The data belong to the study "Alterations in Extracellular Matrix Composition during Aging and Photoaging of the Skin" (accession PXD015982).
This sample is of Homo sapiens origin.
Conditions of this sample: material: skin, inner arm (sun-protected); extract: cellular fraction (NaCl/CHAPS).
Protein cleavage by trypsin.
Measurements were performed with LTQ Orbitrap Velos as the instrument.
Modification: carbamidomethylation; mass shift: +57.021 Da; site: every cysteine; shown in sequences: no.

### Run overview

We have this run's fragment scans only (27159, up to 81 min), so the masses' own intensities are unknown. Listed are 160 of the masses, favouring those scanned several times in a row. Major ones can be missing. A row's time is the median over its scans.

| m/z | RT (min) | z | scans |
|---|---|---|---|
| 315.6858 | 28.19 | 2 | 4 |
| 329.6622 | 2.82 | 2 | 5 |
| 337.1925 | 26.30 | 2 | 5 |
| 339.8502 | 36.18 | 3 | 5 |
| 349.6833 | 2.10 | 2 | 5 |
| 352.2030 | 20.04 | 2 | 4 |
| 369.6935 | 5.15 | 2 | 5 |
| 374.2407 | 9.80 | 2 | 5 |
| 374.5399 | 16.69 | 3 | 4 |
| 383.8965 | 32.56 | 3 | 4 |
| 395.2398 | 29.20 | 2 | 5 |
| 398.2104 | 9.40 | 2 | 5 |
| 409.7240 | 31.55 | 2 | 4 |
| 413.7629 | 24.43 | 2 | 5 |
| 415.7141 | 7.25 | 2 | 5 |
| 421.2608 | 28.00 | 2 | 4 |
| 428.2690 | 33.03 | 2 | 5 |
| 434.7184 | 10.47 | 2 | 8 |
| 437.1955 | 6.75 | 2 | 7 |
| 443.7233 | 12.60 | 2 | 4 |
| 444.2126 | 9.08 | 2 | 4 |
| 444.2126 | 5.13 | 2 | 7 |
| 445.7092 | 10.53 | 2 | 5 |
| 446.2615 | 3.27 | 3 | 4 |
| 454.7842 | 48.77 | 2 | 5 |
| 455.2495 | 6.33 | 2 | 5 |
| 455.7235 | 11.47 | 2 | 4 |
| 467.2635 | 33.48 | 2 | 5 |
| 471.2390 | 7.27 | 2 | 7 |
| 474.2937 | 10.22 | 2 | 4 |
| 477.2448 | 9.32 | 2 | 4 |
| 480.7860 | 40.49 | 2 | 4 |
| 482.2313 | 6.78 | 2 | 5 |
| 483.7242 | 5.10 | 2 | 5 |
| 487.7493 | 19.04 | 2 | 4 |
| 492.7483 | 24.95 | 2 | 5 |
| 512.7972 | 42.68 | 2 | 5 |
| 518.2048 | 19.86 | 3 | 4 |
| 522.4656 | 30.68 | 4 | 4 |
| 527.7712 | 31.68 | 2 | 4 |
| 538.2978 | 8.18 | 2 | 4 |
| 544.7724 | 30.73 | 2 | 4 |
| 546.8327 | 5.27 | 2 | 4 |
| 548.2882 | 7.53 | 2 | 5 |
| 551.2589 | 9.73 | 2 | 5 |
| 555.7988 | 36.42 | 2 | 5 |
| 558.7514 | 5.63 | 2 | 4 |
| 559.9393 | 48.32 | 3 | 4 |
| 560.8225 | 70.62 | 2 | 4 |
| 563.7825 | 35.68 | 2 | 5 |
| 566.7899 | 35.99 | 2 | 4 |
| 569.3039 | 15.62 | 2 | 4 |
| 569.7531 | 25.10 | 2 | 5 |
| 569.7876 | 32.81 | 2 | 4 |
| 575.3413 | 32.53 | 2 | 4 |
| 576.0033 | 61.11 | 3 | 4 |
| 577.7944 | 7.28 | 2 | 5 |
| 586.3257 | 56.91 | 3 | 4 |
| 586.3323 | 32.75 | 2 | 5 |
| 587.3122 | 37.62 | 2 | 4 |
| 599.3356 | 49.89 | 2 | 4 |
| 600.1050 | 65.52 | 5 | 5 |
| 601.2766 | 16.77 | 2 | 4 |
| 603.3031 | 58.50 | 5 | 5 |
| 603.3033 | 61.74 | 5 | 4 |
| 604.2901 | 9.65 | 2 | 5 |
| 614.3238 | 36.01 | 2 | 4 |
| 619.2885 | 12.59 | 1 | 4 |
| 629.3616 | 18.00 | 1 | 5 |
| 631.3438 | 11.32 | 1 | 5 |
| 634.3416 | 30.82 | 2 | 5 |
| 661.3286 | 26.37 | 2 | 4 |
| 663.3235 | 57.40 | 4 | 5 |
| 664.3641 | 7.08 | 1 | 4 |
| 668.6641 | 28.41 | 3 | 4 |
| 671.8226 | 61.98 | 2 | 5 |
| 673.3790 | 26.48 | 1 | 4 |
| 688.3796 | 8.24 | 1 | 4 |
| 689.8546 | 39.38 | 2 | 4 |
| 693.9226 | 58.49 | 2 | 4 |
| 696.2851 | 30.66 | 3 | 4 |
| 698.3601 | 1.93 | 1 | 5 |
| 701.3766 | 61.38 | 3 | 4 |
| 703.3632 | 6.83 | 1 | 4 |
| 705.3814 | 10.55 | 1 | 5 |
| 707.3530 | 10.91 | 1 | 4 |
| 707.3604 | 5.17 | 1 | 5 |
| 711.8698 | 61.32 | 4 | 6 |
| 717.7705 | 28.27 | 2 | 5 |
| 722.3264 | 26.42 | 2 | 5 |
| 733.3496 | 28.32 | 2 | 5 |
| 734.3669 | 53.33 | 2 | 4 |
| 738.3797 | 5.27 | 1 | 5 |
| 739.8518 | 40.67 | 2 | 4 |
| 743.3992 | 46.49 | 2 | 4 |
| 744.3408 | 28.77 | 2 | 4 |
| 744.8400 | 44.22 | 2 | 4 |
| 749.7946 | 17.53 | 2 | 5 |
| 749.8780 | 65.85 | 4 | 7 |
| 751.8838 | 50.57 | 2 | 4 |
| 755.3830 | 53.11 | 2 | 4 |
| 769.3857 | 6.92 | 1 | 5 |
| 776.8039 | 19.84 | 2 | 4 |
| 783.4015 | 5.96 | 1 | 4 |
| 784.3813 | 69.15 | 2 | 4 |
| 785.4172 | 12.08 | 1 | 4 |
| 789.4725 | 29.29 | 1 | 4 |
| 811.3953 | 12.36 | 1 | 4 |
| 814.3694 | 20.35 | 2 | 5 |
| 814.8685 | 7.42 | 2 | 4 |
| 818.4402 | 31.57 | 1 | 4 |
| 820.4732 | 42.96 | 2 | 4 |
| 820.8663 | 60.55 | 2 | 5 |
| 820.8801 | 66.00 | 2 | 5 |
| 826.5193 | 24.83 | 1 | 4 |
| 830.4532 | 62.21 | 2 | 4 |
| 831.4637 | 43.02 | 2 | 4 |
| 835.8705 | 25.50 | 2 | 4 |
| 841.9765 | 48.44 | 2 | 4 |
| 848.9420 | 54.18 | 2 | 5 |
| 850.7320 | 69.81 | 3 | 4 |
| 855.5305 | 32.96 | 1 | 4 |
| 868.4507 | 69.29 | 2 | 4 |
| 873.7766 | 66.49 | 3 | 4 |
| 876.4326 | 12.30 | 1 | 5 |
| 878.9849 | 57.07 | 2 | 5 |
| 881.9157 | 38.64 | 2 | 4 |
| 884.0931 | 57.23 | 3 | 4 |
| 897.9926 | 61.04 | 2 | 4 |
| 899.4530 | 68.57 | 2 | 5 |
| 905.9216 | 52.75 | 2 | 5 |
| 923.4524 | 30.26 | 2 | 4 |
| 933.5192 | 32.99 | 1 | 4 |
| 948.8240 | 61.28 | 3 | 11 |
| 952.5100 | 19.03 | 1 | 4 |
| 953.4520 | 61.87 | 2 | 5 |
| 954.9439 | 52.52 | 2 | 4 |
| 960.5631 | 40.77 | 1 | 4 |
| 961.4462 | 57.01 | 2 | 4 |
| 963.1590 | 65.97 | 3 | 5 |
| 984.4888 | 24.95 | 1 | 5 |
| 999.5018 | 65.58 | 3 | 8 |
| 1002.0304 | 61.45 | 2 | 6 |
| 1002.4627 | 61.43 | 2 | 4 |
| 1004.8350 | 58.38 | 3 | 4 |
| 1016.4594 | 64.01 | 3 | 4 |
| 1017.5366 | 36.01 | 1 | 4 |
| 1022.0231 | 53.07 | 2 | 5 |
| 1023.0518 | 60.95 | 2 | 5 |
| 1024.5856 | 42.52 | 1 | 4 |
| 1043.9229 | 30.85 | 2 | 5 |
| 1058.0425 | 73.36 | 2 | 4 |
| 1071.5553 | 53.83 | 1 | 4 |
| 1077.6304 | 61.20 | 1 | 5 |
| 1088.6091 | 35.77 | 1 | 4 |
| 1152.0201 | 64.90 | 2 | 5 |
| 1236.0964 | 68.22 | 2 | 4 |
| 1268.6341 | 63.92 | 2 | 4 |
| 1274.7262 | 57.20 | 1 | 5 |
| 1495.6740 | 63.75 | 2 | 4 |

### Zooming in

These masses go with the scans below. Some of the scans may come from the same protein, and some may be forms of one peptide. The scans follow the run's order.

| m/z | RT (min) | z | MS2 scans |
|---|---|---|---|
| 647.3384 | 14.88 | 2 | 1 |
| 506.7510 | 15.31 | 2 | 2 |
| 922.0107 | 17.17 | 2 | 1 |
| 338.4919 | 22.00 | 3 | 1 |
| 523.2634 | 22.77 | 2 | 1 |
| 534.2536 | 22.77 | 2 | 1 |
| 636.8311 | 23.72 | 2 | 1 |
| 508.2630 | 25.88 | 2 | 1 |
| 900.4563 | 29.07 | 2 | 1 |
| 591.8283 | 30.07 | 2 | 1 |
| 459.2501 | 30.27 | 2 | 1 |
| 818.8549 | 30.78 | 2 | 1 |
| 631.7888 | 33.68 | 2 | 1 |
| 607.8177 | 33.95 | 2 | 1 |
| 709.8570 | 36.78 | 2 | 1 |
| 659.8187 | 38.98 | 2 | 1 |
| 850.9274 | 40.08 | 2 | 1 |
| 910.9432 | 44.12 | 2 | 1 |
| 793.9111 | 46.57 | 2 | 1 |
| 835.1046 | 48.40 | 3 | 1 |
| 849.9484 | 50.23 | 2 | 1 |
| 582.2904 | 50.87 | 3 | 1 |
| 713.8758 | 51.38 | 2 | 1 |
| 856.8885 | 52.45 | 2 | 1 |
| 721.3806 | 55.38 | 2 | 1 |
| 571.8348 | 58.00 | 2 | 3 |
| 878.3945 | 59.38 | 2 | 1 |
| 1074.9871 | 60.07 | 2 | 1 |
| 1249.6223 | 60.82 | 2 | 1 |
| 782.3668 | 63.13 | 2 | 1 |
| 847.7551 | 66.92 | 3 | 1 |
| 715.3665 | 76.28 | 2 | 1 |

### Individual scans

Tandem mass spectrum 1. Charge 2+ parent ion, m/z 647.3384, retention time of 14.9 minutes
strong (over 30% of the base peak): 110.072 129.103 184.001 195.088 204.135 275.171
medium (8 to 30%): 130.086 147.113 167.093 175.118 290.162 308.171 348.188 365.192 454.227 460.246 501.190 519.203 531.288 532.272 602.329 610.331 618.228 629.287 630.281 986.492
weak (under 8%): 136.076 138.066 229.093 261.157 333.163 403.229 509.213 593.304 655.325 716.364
Interpreted peaks:
147.11  y1
204.14  y2
275.17  y3
403.23  y4
460.25  y5
531.29  y6
602.33  y7
716.36  y8
986.49  y11
308.17  b3
365.19  b4
129.10  y1-H2O
130.09  y1-NH3
290.16  b3-H2O
167.09  internal GH-CO
195.09  internal GH
229.09  internal NN
110.07  immonium H
Call: LGHGVNNAAGQAGK [confident]
Source protein: a variant or close relative of Suprabasin (SBSN, Q6UWP8)

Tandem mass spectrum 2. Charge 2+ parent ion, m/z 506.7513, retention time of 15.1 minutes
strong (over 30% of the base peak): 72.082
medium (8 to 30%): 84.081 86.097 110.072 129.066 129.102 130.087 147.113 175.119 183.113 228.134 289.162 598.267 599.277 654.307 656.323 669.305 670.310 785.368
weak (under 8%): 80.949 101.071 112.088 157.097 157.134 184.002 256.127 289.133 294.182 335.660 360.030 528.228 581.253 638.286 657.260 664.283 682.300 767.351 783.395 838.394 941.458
Interpreted peaks:
147.11  y1
785.37  y7
941.46  y9
129.07  b2
228.13  b3
581.25  b6
682.30  b7
129.10  y1-H2O
130.09  y1-NH3
767.35  y7-H2O
101.07  a2
654.31  a7
157.10  internal GV
72.08  immonium V
84.08  immonium K-NH3
Call: AGVETTTPSK + a sodium ion in place of a proton (+21.982 Da) (site open) [probable]
Source protein: Immunoglobulin lambda constant 2 (IGLC2, P0DOY2) (or a close relative)

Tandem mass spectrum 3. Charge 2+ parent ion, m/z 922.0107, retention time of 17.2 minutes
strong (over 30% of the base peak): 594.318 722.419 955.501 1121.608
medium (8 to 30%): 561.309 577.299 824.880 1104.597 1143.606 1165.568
Interpreted peaks:
722.42  y6
1121.61  b9
561.31  b9++
1104.60  b9-NH3
Call: RDLEHLMLLIGELYK [possible]
Source protein: Nuclear pore complex protein Nup205 (NUP205, Q92621), if the peptide is right

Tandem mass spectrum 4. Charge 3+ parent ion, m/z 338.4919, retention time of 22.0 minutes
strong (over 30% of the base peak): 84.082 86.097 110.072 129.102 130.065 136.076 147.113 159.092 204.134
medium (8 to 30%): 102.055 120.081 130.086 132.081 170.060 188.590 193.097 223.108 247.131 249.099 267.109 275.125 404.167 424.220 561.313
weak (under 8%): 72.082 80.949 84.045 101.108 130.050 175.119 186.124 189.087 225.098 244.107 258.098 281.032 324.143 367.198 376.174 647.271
Interpreted peaks:
147.11  y1
204.13  y2
367.20  y3
424.22  y4
130.05  b1
267.11  b2
404.17  b3
647.27  b5
324.14  b5++
129.10  y1-H2O
130.09  y1-NH3
186.12  y2-H2O
249.10  b2-H2O
102.06  a1
376.17  a3
244.11  internal WG
247.13  internal HH-CO
275.13  internal HH
84.08  immonium K-NH3
101.11  immonium K
110.07  immonium H
136.08  immonium Y
159.09  immonium W
Call: (ac)-SHHWGYGK [confident]
Source protein: Carbonic anhydrase 2 (CA2, P00918)

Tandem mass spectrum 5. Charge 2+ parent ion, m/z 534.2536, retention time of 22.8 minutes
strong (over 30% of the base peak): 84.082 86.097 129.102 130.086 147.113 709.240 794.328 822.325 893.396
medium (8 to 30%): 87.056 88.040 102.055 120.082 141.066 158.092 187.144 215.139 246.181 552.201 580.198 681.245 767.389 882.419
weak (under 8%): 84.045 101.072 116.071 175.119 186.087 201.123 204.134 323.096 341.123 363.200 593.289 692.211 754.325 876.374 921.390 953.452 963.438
Interpreted peaks:
147.11  y1
246.18  y2
767.39  y6
882.42  y7
953.45  y8
186.09  b2
709.24  b6
822.33  b7
921.39  b8
129.10  y1-H2O
130.09  y1-NH3
692.21  b6-NH3
87.06  a1
158.09  a2
681.25  a6
794.33  a7
893.40  a8
84.05  immonium E-H2O
84.08  immonium K-NH3
86.10  immonium L/I
88.04  immonium D
101.07  immonium Q
102.06  immonium E
Call: NADQEELVK, carrying a sodium ion in place of a proton (+21.982 Da) at an undetermined site [probable]
Source protein: Collagen alpha-3(VI) chain (COL6A3, P12111)

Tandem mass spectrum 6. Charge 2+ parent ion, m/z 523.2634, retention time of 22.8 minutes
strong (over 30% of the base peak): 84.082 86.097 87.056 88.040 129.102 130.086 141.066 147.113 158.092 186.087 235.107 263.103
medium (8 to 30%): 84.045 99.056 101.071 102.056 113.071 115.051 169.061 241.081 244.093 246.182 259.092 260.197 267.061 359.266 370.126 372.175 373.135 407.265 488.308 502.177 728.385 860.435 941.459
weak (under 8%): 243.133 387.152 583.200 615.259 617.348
Against scan 5, this peptide measures about 21.98 Da lighter. Shared peaks include that scan's b2, y1 and y2. Moved by the same mass: that scan's y7 to 860.44.
Interpreted peaks:
147.11  y1
246.18  y2
359.27  y3
488.31  y4
617.35  y5
860.44  y7
186.09  b2
129.10  y1-H2O
130.09  y1-NH3
728.39  y6-NH3
169.06  b2-NH3
87.06  a1
158.09  a2
241.08  internal EE-H2O
243.13  internal EL
244.09  internal DQ
259.09  internal EE
372.18  internal EEL
373.14  internal DQE
387.15  internal QEE
502.18  internal DQEE
84.05  immonium E-H2O
84.08  immonium K-NH3
86.10  immonium L/I
88.04  immonium D
101.07  immonium Q
102.06  immonium E
Call: NADQEELVK [confident]
Source protein: Collagen alpha-3(VI) chain (COL6A3, P12111)

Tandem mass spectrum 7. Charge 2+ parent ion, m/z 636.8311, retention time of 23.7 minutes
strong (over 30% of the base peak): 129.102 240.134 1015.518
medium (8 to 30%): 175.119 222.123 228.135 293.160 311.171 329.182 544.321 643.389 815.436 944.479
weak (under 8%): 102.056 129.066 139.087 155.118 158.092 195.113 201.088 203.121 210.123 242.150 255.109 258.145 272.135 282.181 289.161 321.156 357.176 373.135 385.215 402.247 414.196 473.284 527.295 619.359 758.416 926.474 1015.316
Interpreted peaks:
175.12  y1
289.16  y2
402.25  y3
473.28  y4
544.32  y5
643.39  y6
758.42  y7
815.44  y8
944.48  y9
1015.52  y10
258.15  b2
329.18  b3
158.09  y1-NH3
272.14  y2-NH3
527.30  y5-NH3
926.47  y9-H2O
240.13  b2-H2O
311.17  b3-H2O
102.06  a1
201.09  internal AE
228.14  internal LN
242.15  internal VAA
357.18  internal DVAA
373.14  internal AEGD
Call: EKAEGDVAALNR [confident]
Source protein: Tropomyosin alpha-4 chain (TPM4, P67936)

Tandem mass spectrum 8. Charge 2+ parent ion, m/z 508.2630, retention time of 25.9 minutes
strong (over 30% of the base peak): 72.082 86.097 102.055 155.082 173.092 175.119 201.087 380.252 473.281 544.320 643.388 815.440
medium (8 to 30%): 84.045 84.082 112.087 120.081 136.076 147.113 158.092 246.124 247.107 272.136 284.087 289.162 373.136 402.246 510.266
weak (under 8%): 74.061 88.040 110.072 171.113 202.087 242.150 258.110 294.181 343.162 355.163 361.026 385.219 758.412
Against scan 7, the neutral mass is about 257.14 Da lighter. Recurring here: that scan's y1, y2, y3, y4, y5, y6, y7 and y8.
Interpreted peaks:
175.12  y1
289.16  y2
402.25  y3
473.28  y4
544.32  y5
643.39  y6
758.41  y7
815.44  y8
201.09  b2
258.11  b3
373.14  b4
158.09  y1-NH3
272.14  y2-NH3
385.22  y3-NH3
173.09  a2
171.11  internal VA
242.15  internal VAA
343.16  internal GDVA
72.08  immonium V
84.05  immonium E-H2O
86.10  immonium L/I
88.04  immonium D
102.06  immonium E
112.09  immonium R-NH3
Call: AEGDVAALNR [confident]
Source protein: Tropomyosin alpha-4 chain (TPM4, P67936)

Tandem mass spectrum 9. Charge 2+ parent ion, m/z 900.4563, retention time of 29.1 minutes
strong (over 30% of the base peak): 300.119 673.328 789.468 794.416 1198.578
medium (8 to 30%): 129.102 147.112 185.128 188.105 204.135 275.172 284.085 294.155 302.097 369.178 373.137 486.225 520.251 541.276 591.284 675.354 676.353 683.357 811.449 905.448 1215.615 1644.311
Interpreted peaks:
147.11  y1
204.14  y2
275.17  y3
541.28  y5
794.42  y8
1215.62  y12
302.10  b3
486.23  b5
129.10  y1-H2O
905.45  y9-NH3
1198.58  y12-NH3
284.09  b3-H2O
185.13  internal IA
294.16  internal VHG
520.25  internal PGVHE
Call: EGDIAVHGVQPGVHEAGK [probable]
Source protein: Suprabasin (SBSN, Q6UWP8)

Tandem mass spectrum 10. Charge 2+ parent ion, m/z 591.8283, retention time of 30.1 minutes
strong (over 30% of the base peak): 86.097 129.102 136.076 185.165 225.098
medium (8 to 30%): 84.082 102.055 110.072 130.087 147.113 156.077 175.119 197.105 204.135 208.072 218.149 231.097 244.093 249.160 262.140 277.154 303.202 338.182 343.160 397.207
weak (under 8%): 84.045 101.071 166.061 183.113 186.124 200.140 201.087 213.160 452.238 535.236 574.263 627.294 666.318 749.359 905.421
Interpreted peaks:
147.11  y1
204.14  y2
303.20  y3
225.10  b2
338.18  b3
666.32  b6
129.10  y1-H2O
130.09  y1-NH3
186.12  y2-H2O
749.36  b7-H2O
197.11  a2
185.17  internal LV-CO
201.09  internal AE
213.16  internal LV
231.10  internal ET
84.05  immonium E-H2O
84.08  immonium K-NH3
86.10  immonium L/I
101.07  immonium Q
102.06  immonium E
110.07  immonium H
Call: SHLQAETLVGK [confident]
Source protein: Desmocollin-1 (DSC1, Q08554)

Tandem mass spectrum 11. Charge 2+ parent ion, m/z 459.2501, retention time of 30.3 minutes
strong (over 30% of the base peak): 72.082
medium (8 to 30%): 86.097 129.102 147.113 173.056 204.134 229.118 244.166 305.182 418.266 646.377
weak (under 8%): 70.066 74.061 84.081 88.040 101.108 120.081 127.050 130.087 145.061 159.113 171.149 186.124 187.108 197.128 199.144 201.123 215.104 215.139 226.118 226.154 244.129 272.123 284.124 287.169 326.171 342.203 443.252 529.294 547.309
Interpreted peaks:
147.11  y1
204.13  y2
305.18  y3
418.27  y4
547.31  y5
646.38  y6
173.06  b2
272.12  b3
129.10  y1-H2O
130.09  y1-NH3
186.12  y2-H2O
187.11  y2-NH3
287.17  y3-H2O
201.12  y4-NH3++
529.29  y5-H2O
88.04  a1
145.06  a2
244.13  a3
171.15  internal VV-CO
197.13  internal IT-H2O
199.14  internal VV
215.14  internal IT
229.12  internal VE
342.20  internal VEI
443.25  internal VEIT
72.08  immonium V
74.06  immonium T
84.08  immonium K-NH3
86.10  immonium L/I
101.11  immonium K
Call: DGVVEITGK [confident]
Source protein: Heat shock protein beta-1 (HSPB1, P04792)

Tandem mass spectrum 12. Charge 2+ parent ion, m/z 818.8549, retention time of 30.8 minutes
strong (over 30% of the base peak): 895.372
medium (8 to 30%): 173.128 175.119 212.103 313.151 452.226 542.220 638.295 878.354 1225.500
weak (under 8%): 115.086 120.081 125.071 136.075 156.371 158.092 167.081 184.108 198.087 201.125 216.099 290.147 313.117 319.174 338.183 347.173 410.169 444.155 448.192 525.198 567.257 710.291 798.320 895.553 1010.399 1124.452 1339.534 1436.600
Interpreted peaks:
175.12  y1
338.18  y2
452.23  y3
567.26  y4
638.30  y5
798.32  y6
895.37  y7
448.19  y7++
1010.40  y8
1124.45  y9
1225.50  y10
1339.53  y11
1436.60  y12
201.13  b2
158.09  y1-NH3
878.35  y7-NH3
710.29  y12-NH3++
173.13  a2
184.11  internal PN-CO
198.09  internal NT-H2O
212.10  internal PN
216.10  internal NT
313.15  internal PNT
444.16  internal DPCA
542.22  internal PNTND
136.08  immonium Y
Call: SIPNTNDPCADNYR [confident]
Source protein: Mast cell carboxypeptidase A (CPA3, P15088)

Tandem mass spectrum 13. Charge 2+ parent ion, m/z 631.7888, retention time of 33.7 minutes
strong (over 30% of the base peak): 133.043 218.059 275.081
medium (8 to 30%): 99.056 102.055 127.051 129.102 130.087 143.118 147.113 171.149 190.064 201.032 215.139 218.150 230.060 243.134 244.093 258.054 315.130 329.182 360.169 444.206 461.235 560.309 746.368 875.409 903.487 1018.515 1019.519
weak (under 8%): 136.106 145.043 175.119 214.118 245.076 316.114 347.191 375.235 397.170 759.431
Interpreted peaks:
147.11  y1
218.15  y2
347.19  y3
461.24  y4
560.31  y5
746.37  y7
875.41  y8
218.06  b2
275.08  b3
129.10  y1-H2O
130.09  y1-NH3
329.18  y3-H2O
444.21  y4-NH3
133.04  a1
190.06  a2
214.12  internal VN
215.14  internal LE-CO
243.13  internal LE
244.09  internal NE
245.08  internal ED
315.13  internal NEA
316.11  internal EDA
102.06  immonium E
Call: CGGLEDAVNEAK [confident]
Source protein: Collagen alpha-1(VI) chain (COL6A1, P12109)

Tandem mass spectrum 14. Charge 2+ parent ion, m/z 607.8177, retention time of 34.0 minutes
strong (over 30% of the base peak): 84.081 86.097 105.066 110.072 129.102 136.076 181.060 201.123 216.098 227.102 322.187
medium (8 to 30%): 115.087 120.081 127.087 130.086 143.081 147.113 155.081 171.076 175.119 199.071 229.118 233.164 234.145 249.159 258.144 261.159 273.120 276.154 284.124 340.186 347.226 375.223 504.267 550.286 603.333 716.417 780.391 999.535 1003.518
Interpreted peaks:
147.11  y1
276.15  y2
375.22  y3
504.27  y4
603.33  y5
716.42  y6
999.54  y9
216.10  b2
273.12  b3
129.10  y1-H2O
130.09  y1-NH3
258.14  y2-H2O
199.07  b2-NH3
284.12  internal GPE
340.19  internal PEI
84.08  immonium K-NH3
86.10  immonium L/I
Call: SQGPEIVEVEK [confident]
Source protein: Macrophage mannose receptor 1 (MRC1, P22897)

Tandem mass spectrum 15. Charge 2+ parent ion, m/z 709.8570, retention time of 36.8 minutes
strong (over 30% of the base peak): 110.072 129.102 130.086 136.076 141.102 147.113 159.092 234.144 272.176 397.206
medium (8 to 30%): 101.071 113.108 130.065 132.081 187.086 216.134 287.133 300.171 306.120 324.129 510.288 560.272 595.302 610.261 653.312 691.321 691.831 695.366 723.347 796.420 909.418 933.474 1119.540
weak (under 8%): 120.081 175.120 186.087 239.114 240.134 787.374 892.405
Interpreted peaks:
147.11  y1
234.14  y2
397.21  y3
510.29  y4
695.37  y6
796.42  y7
933.47  y8
1119.54  y10
560.27  y10++
653.31  y11++
300.17  b2
909.42  b8
129.10  y1-H2O
130.09  y1-NH3
216.13  y2-H2O
272.18  a2
186.09  internal GQ
239.11  internal HT
287.13  internal TGQ
306.12  internal GEH-H2O
324.13  internal GEH
101.07  immonium Q
110.07  immonium H
136.08  immonium Y
159.09  immonium W
Call: LWGEHTGQLYSK [confident]
Source protein: Apolipoprotein B-100 (APOB, P04114)

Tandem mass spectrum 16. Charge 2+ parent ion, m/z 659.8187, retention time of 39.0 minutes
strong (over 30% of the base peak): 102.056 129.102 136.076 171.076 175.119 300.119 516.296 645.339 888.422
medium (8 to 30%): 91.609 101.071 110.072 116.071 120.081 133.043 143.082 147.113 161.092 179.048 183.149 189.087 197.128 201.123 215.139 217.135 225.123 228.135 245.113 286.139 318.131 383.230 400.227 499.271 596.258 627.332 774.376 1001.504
Interpreted peaks:
175.12  y1
516.30  y4
645.34  y5
774.38  y6
888.42  y7
1001.50  y8
189.09  b2
318.13  b3
499.27  y4-NH3
627.33  y5-H2O
171.08  b2-H2O
300.12  b3-H2O
161.09  a2
228.14  internal LN
102.06  immonium E
Call: STELNEEPLMR [confident]
Source protein: Collagen alpha-3(VI) chain (COL6A3, P12111)

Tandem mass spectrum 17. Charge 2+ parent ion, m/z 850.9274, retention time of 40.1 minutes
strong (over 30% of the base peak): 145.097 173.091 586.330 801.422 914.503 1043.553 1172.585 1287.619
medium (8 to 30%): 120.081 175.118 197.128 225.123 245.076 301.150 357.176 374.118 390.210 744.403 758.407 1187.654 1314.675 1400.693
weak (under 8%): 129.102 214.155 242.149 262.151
Interpreted peaks:
175.12  y1
262.15  y2
390.21  y3
586.33  y5
744.40  y7
801.42  y8
914.50  y9
1043.55  y10
1172.59  y11
1287.62  y12
1400.69  y13
173.09  b2
301.15  b3
145.10  a2
197.13  internal PV
214.16  internal QL-CO
242.15  internal QL
245.08  internal DE
357.18  internal QLD
374.12  internal DEE
Call: TAQLDEELGGTPVQSR [confident]
Source protein: Gelsolin (GSN, P06396)

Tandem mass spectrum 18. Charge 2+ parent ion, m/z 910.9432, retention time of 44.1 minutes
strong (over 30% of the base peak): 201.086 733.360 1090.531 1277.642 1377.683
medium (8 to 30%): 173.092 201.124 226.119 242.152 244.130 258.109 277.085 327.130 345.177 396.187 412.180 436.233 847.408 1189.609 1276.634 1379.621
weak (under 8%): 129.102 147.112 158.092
Interpreted peaks:
436.23  y3
733.36  y6
847.41  y7
1090.53  y10
1189.61  y11
1276.63  y12
1377.68  y13
201.09  b2
258.11  b3
158.09  y1-NH3
327.13  b4-H2O
173.09  a2
201.12  internal VT
226.12  internal GSV-H2O
244.13  internal GSV
345.18  internal GSVT
Call: AEGSVTSVGSVNPAENFR [confident]
Source protein: X-ray repair cross-complementing protein 5 (XRCC5, P13010)

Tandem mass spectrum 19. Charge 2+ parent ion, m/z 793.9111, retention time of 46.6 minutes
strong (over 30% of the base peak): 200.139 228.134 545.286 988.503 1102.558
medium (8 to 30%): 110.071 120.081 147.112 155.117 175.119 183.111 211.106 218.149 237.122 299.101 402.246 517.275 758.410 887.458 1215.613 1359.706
Interpreted peaks:
175.12  y1
402.25  y3
517.28  y4
758.41  y6
887.46  y7
988.50  y8
1102.56  y9
1215.61  y10
1359.71  y12
228.13  b2
211.11  b2-NH3
200.14  a2
Call: NLGSINTELQDVQR [confident]
Source protein: Vesicle-trafficking protein SEC22b (SEC22B, O75396)

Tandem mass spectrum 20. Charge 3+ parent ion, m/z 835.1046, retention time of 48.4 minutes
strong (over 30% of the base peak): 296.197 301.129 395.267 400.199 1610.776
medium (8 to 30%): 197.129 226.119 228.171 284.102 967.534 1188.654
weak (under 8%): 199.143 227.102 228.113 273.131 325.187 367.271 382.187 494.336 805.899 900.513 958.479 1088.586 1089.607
Interpreted peaks:
967.53  y8
1610.78  y15
805.90  y15++
301.13  b2
400.20  b3
382.19  b3-H2O
273.13  a2
197.13  internal VP
199.14  internal VV
227.10  internal PE
296.20  internal VPV
395.27  internal VPVV
494.34  internal PVVVV
Call: YHVPVVVVPEGSASDTHEQAILR [possible]
Source protein: Dolichyl-diphosphooligosaccharide--protein glycosyltransferase subunit 2 (RPN2, P04844), if the peptide is right

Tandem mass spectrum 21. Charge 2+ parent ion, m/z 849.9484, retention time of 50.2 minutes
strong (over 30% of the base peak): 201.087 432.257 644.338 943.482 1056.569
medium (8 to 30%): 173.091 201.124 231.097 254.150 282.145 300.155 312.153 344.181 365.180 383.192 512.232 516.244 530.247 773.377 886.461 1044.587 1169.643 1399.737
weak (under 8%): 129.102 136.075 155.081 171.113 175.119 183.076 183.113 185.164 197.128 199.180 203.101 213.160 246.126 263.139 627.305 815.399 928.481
Interpreted peaks:
432.26  y3
644.34  y5
773.38  y6
886.46  y7
943.48  y8
1056.57  y9
1169.64  y10
1399.74  y12
201.09  b2
300.16  b3
530.25  b5
129.10  y1-H2O
627.31  y5-NH3
183.08  b2-H2O
282.15  b3-H2O
383.19  b4-H2O
512.23  b5-H2O
173.09  a2
171.11  internal AV
183.11  internal VT-H2O
201.12  internal VT
203.10  internal TE-CO
231.10  internal TE
344.18  internal TEI
Call: EAVTEILGIEPDREK [confident]
Source protein: Translin (TSN, Q15631)

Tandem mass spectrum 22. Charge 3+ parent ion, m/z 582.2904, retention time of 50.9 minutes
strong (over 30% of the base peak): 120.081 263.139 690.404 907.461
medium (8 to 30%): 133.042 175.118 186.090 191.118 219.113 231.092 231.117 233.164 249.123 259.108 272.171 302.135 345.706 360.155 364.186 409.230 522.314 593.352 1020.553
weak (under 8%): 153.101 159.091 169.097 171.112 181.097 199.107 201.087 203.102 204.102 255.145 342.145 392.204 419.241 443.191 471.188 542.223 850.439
Interpreted peaks:
175.12  y1
272.17  y2
409.23  y3
522.31  y4
593.35  y5
690.40  y6
345.71  y6++
850.44  y7
907.46  y8
255.15  y2-NH3
392.20  y3-NH3
259.11  b2-H2O
360.16  b3-H2O
249.12  a2
169.10  internal PA
171.11  internal LG
191.12  internal AF-CO
201.09  internal EA
219.11  internal AF
302.14  internal TEA
419.24  internal PAIH
120.08  immonium F
133.04  immonium C(cam)
Call: EFTEAFLGCPAIHPR [confident]
Source protein: N-acetylmuramoyl-L-alanine amidase (PGLYRP2, Q96PD5)

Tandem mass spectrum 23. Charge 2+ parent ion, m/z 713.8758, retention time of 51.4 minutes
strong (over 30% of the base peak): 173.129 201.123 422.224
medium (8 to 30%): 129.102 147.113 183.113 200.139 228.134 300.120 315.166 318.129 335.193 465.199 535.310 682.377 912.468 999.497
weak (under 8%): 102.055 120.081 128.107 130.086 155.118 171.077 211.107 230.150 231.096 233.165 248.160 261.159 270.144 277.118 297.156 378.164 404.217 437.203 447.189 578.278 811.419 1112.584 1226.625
Interpreted peaks:
147.11  y1
248.16  y2
335.19  y3
422.22  y4
535.31  y5
682.38  y6
811.42  y7
912.47  y8
999.50  y9
1112.58  y10
1226.63  y11
201.12  b2
315.17  b3
129.10  y1-H2O
130.09  y1-NH3
230.15  y2-H2O
404.22  y4-H2O
183.11  b2-H2O
297.16  b3-H2O
173.13  a2
200.14  internal LN-CO
228.13  internal LN
231.10  internal TE
233.17  internal FI-CO
261.16  internal FI
277.12  internal EF
300.12  internal STE-H2O
318.13  internal STE
378.16  internal TEF
465.20  internal STEF
102.06  immonium E
120.08  immonium F
Call: SLNLSTEFISSTK [confident]
Source protein: Serpin B5 (SERPINB5, P36952)

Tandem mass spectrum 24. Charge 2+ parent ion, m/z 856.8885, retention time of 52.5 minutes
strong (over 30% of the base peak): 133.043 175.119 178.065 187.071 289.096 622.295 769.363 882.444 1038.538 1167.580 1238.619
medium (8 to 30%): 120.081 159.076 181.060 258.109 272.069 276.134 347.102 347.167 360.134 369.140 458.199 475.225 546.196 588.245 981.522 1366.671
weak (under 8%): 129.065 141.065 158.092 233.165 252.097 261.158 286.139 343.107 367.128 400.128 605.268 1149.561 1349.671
Interpreted peaks:
175.12  y1
347.17  y3
475.23  y4
622.30  y5
769.36  y6
882.44  y7
981.52  y8
1038.54  y9
1167.58  y10
1238.62  y11
1366.67  y12
187.07  b2
347.10  b3
546.20  b5
158.09  y1-NH3
458.20  y4-NH3
605.27  y5-NH3
1149.56  y10-H2O
159.08  a2
233.17  internal LF-CO
258.11  internal AEG
261.16  internal LF
276.13  internal FQ
286.14  internal EGV
289.10  internal CQ
360.13  internal CQA
120.08  immonium F
133.04  immonium C(cam)
Call: GECQAEGVLFFQGDR [confident]
Source protein: Hemopexin (HPX, P02790)

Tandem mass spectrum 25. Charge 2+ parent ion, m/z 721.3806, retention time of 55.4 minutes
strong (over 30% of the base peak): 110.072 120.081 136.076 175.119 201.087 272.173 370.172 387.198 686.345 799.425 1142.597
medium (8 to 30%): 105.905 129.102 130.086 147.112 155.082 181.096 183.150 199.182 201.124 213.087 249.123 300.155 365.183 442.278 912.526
Relative to scan 21, the neutral mass is about 257.14 Da lighter. Shared peaks include that scan's b2 and b3. Moved by the same mass: that scan's y3 to 175.12 (y1 here), y5 to 387.20 (y3 here), y8 to 686.35 (y6 here), y9 to 799.43 (y7 here), y12 to 1142.60 (y10 here).
Interpreted peaks:
175.12  y1
387.20  y3
686.35  y6
799.43  y7
1142.60  y10
201.09  b2
300.16  b3
370.17  y3-NH3
201.12  internal VT
213.09  internal PD
Call: EAVTEILGIEPDR [confident]
Source protein: Translin (TSN, Q15631)

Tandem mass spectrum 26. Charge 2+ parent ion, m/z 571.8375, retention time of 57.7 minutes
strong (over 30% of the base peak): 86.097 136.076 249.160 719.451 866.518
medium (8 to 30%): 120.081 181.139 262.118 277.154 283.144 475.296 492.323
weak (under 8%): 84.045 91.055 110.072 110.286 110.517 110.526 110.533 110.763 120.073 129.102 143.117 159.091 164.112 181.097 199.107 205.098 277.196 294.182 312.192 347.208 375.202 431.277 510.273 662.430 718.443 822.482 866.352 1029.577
Interpreted peaks:
181.14  y1
492.32  y4
662.43  y6
719.45  y7
866.52  y8
1029.58  y9
277.15  b2
164.11  y1-NH3
277.20  y2-NH3
475.30  y4-NH3
249.16  a2
181.10  internal PT-H2O
199.11  internal PT
205.10  internal FG
262.12  internal FGG
294.18  internal LPT-H2O
312.19  internal LPT
375.20  internal FGGL
86.10  immonium L/I
120.08  immonium F
136.08  immonium Y
Call: IYFGGLPTLR(+6) [confident]
Source protein: Laminin subunit alpha-2 (LAMA2, P24043)

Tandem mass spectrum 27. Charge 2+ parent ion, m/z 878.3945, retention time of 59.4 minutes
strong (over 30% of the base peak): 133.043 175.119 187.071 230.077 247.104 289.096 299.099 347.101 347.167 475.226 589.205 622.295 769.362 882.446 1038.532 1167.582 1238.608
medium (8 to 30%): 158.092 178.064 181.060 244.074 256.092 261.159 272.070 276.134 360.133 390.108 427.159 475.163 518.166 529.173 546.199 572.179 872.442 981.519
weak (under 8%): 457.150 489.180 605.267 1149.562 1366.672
Against scan 24, this peptide measures about 43.01 Da heavier. Recurring here: that scan's y5, y6, y7, y8, y9, y10, y11 and y12. Moved by the same mass: scan 24's b2 to 230.08, b3 to 390.11, b5 to 589.21.
Interpreted peaks:
175.12  y1
347.17  y3
475.23  y4
622.30  y5
769.36  y6
882.45  y7
981.52  y8
1038.53  y9
1167.58  y10
1238.61  y11
1366.67  y12
230.08  b2
390.11  b3
518.17  b4
589.21  b5
158.09  y1-NH3
605.27  y5-NH3
1149.56  y10-H2O
572.18  b5-NH3
187.07  internal EG
261.16  internal LF
276.13  internal FQ
289.10  internal CQ
360.13  internal CQA
133.04  immonium C(cam)
Call: (carb)-GECQAEGVLFFQGDR [probable]
Source protein: Hemopexin (HPX, P02790)

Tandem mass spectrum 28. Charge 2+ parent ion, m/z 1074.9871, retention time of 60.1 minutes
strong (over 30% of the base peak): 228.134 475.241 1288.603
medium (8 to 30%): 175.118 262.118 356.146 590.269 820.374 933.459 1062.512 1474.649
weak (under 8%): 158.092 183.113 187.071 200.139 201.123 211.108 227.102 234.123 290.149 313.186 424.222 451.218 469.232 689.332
Interpreted peaks:
175.12  y1
475.24  y3
590.27  y4
689.33  y5
820.37  y6
933.46  y7
1062.51  y8
1288.60  y10
1474.65  y12
228.13  b2
158.09  y1-NH3
211.11  b2-NH3
200.14  a2
187.07  internal GE
227.10  internal EP
234.12  internal NF-CO
262.12  internal NF
356.15  internal EPE
469.23  internal PEEL
Call: LNFNGEGEPEELMVDNWR [confident]
Source protein: Carbonic anhydrase 2 (CA2, P00918)

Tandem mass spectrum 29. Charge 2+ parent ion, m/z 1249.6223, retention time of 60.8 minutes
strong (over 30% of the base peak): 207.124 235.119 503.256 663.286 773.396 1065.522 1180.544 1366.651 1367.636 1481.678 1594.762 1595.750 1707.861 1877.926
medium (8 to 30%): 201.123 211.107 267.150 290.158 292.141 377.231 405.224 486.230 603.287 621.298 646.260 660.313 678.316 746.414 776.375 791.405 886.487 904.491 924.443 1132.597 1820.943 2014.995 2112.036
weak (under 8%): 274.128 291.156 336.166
Interpreted peaks:
503.26  y5
663.29  y6
776.38  y7
1065.52  y10
1180.54  y11
1366.65  y13
1481.68  y14
1594.76  y15
1707.86  y16
1820.94  y17
1877.93  y18
2015.00  y19
2112.04  y20
621.30  b6
678.32  b7
791.41  b8
904.49  b9
1132.60  b11
486.23  y5-NH3
646.26  y6-NH3
211.11  b2-H2O
603.29  b6-H2O
660.31  b7-H2O
773.40  b8-H2O
886.49  b9-H2O
201.12  a2
207.12  internal PH-CO
235.12  internal PH
292.14  internal PHG
336.17  internal TPH
405.22  internal PHGI
Call: EVGTPHGIILDSVDAAFICPGSSR [confident]
Source protein: Hemopexin (HPX, P02790)

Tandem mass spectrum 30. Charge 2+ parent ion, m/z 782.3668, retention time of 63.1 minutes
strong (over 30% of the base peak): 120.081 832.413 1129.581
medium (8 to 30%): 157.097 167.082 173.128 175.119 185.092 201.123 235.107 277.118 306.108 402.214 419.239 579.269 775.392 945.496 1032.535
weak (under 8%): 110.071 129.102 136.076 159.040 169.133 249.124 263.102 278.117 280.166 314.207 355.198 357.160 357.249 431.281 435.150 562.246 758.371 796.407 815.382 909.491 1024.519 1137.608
Interpreted peaks:
175.12  y1
419.24  y3
579.27  y4
775.39  y6
832.41  y7
945.50  y8
1032.54  y9
1129.58  y10
159.04  b1
306.11  b2
435.15  b3
402.21  y3-NH3
562.25  y4-NH3
758.37  y6-NH3
815.38  y7-NH3
157.10  internal PS-CO
167.08  internal PS-H2O
173.13  internal SL-CO
185.09  internal PS
201.12  internal SL
249.12  internal FE-CO
277.12  internal FE
355.20  internal PSLG
357.16  internal PVC
120.08  immonium F
Call: (carb)-DFEPSLGPVCPFR [probable]
Source protein: Decorin (DCN, P07585)

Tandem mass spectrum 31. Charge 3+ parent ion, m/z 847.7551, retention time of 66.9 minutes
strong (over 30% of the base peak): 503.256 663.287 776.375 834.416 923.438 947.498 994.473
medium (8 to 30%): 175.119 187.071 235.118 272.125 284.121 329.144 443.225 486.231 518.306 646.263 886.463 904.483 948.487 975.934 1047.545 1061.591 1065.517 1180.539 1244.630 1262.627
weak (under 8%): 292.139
Relative to scan 29, this peptide measures about 43.01 Da heavier. The peaks in common include that scan's y5, y6, y7, y10 and y11. Shifted by that mass: scan 29's b8 to 834.42, b9 to 947.50.
Interpreted peaks:
175.12  y1
503.26  y5
663.29  y6
776.38  y7
923.44  y8
994.47  y9
1065.52  y10
1180.54  y11
272.13  b2
329.14  b3
834.42  b8
947.50  b9
1262.63  b12
486.23  y5-NH3
646.26  y6-NH3
1047.55  y20-H2O++
1244.63  b12-H2O
187.07  internal DA
235.12  internal PH
292.14  internal PHG
518.31  internal PHGII
Call: (carb)-EVGTPHGIILDSVDAAFICPGSSR [probable]
Source protein: Hemopexin (HPX, P02790)

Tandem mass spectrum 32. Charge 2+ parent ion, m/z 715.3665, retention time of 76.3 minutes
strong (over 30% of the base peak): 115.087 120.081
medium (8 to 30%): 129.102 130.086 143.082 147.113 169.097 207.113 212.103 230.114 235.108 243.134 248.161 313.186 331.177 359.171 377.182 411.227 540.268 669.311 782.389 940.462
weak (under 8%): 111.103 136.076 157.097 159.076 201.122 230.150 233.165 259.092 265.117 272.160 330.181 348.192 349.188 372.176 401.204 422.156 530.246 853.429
Interpreted peaks:
147.11  y1
248.16  y2
411.23  y3
540.27  y4
669.31  y5
782.39  y6
853.43  y7
940.46  y8
143.08  b1
230.11  b2
377.18  b3
129.10  y1-H2O
130.09  y1-NH3
230.15  y2-H2O
212.10  b2-H2O
359.17  b3-H2O
115.09  a1
349.19  a3
159.08  internal SA
201.12  internal LS
207.11  internal SF-CO
235.11  internal SF
243.13  internal LE
259.09  internal EE
265.12  internal YT
272.16  internal LSA
330.18  internal SFL-H2O
348.19  internal SFL
372.18  internal LEE
401.20  internal SALE
422.16  internal EEY
120.08  immonium F
136.08  immonium Y
Call: (carb)-VSFLSALEEYTK [probable]
Source protein: Apolipoprotein A-I (APOA1, P02647)

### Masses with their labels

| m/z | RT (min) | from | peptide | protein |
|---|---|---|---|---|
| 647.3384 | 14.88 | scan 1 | LGHGVNNAAGQAGK | a variant or close relative of SBSN |
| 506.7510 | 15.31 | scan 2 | AGVETTTPSK plus a sodium ion in place of a proton (+21.982 Da), site not determined | IGLC2 (or a close relative) |
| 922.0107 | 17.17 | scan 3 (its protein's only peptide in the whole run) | RDLEHLMLLIGELYK (uncertain) | NUP205, if the peptide is right (rests on one peptide) |
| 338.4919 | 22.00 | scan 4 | (ac)-SHHWGYGK | CA2 |
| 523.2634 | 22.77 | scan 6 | NADQEELVK | COL6A3 |
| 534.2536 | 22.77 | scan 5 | NADQEELVK plus a sodium ion in place of a proton (+21.982 Da), site not determined | COL6A3 |
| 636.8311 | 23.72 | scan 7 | EKAEGDVAALNR | TPM4 |
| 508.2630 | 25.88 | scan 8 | AEGDVAALNR | TPM4 |
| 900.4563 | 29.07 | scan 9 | EGDIAVHGVQPGVHEAGK | SBSN |
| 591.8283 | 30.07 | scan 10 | SHLQAETLVGK | DSC1 |
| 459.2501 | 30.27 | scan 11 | DGVVEITGK | HSPB1 |
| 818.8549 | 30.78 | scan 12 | SIPNTNDPCADNYR | CPA3 |
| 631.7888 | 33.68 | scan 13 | CGGLEDAVNEAK | COL6A1 |
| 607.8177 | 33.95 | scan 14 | SQGPEIVEVEK | MRC1 |
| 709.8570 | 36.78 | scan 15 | LWGEHTGQLYSK | APOB |
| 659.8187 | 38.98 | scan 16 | STELNEEPLMR | COL6A3 |
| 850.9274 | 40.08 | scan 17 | TAQLDEELGGTPVQSR | GSN |
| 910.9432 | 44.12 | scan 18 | AEGSVTSVGSVNPAENFR | XRCC5 |
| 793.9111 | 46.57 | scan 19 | NLGSINTELQDVQR | SEC22B |
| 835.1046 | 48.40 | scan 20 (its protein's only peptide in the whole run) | YHVPVVVVPEGSASDTHEQAILR (uncertain) | RPN2, if the peptide is right (rests on one peptide) |
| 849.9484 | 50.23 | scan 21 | EAVTEILGIEPDREK | TSN |
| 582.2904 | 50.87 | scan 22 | EFTEAFLGCPAIHPR | PGLYRP2 |
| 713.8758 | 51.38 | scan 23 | SLNLSTEFISSTK | SERPINB5 |
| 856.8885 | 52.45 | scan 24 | GECQAEGVLFFQGDR | HPX |
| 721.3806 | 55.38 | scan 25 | EAVTEILGIEPDR | TSN |
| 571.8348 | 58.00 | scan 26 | IYFGGLPTLR(+6) | LAMA2 |
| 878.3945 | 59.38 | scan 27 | (carb)-GECQAEGVLFFQGDR | HPX |
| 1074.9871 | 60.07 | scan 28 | LNFNGEGEPEELMVDNWR | CA2 |
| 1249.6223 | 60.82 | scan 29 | EVGTPHGIILDSVDAAFICPGSSR | HPX |
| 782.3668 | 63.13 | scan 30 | (carb)-DFEPSLGPVCPFR | DCN |
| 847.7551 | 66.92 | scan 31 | (carb)-EVGTPHGIILDSVDAAFICPGSSR | HPX |
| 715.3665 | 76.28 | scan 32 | (carb)-VSFLSALEEYTK | APOA1 |

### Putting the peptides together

- Scans 1 and 9: 2 peptides of Suprabasin (SBSN, Q6UWP8) or of its close relatives.
- Scans 4 and 28: 2 peptides of Carbonic anhydrase 2 (CA2, P00918). These scans cover residues 2-9 and 228-245 of its 260 residues.
- Scans 5, 6 and 16: 2 peptides of Collagen alpha-3(VI) chain (COL6A3, P12111). These scans cover residues 1372-1380 and 2801-2811 of its 3177 residues.
- Scans 7 and 8: 2 peptides of Tropomyosin alpha-4 chain (TPM4, P67936). These scans cover residues 43-54 of its 248 residues.
- Scans 21 and 25: 2 peptides of Translin (TSN, Q15631). These scans cover residues 117-131 of its 228 residues.
- Scans 24, 27, 29 and 31: 2 peptides of Hemopexin (HPX, P02790). These scans cover residues 152-166 and 348-371 of its 462 residues.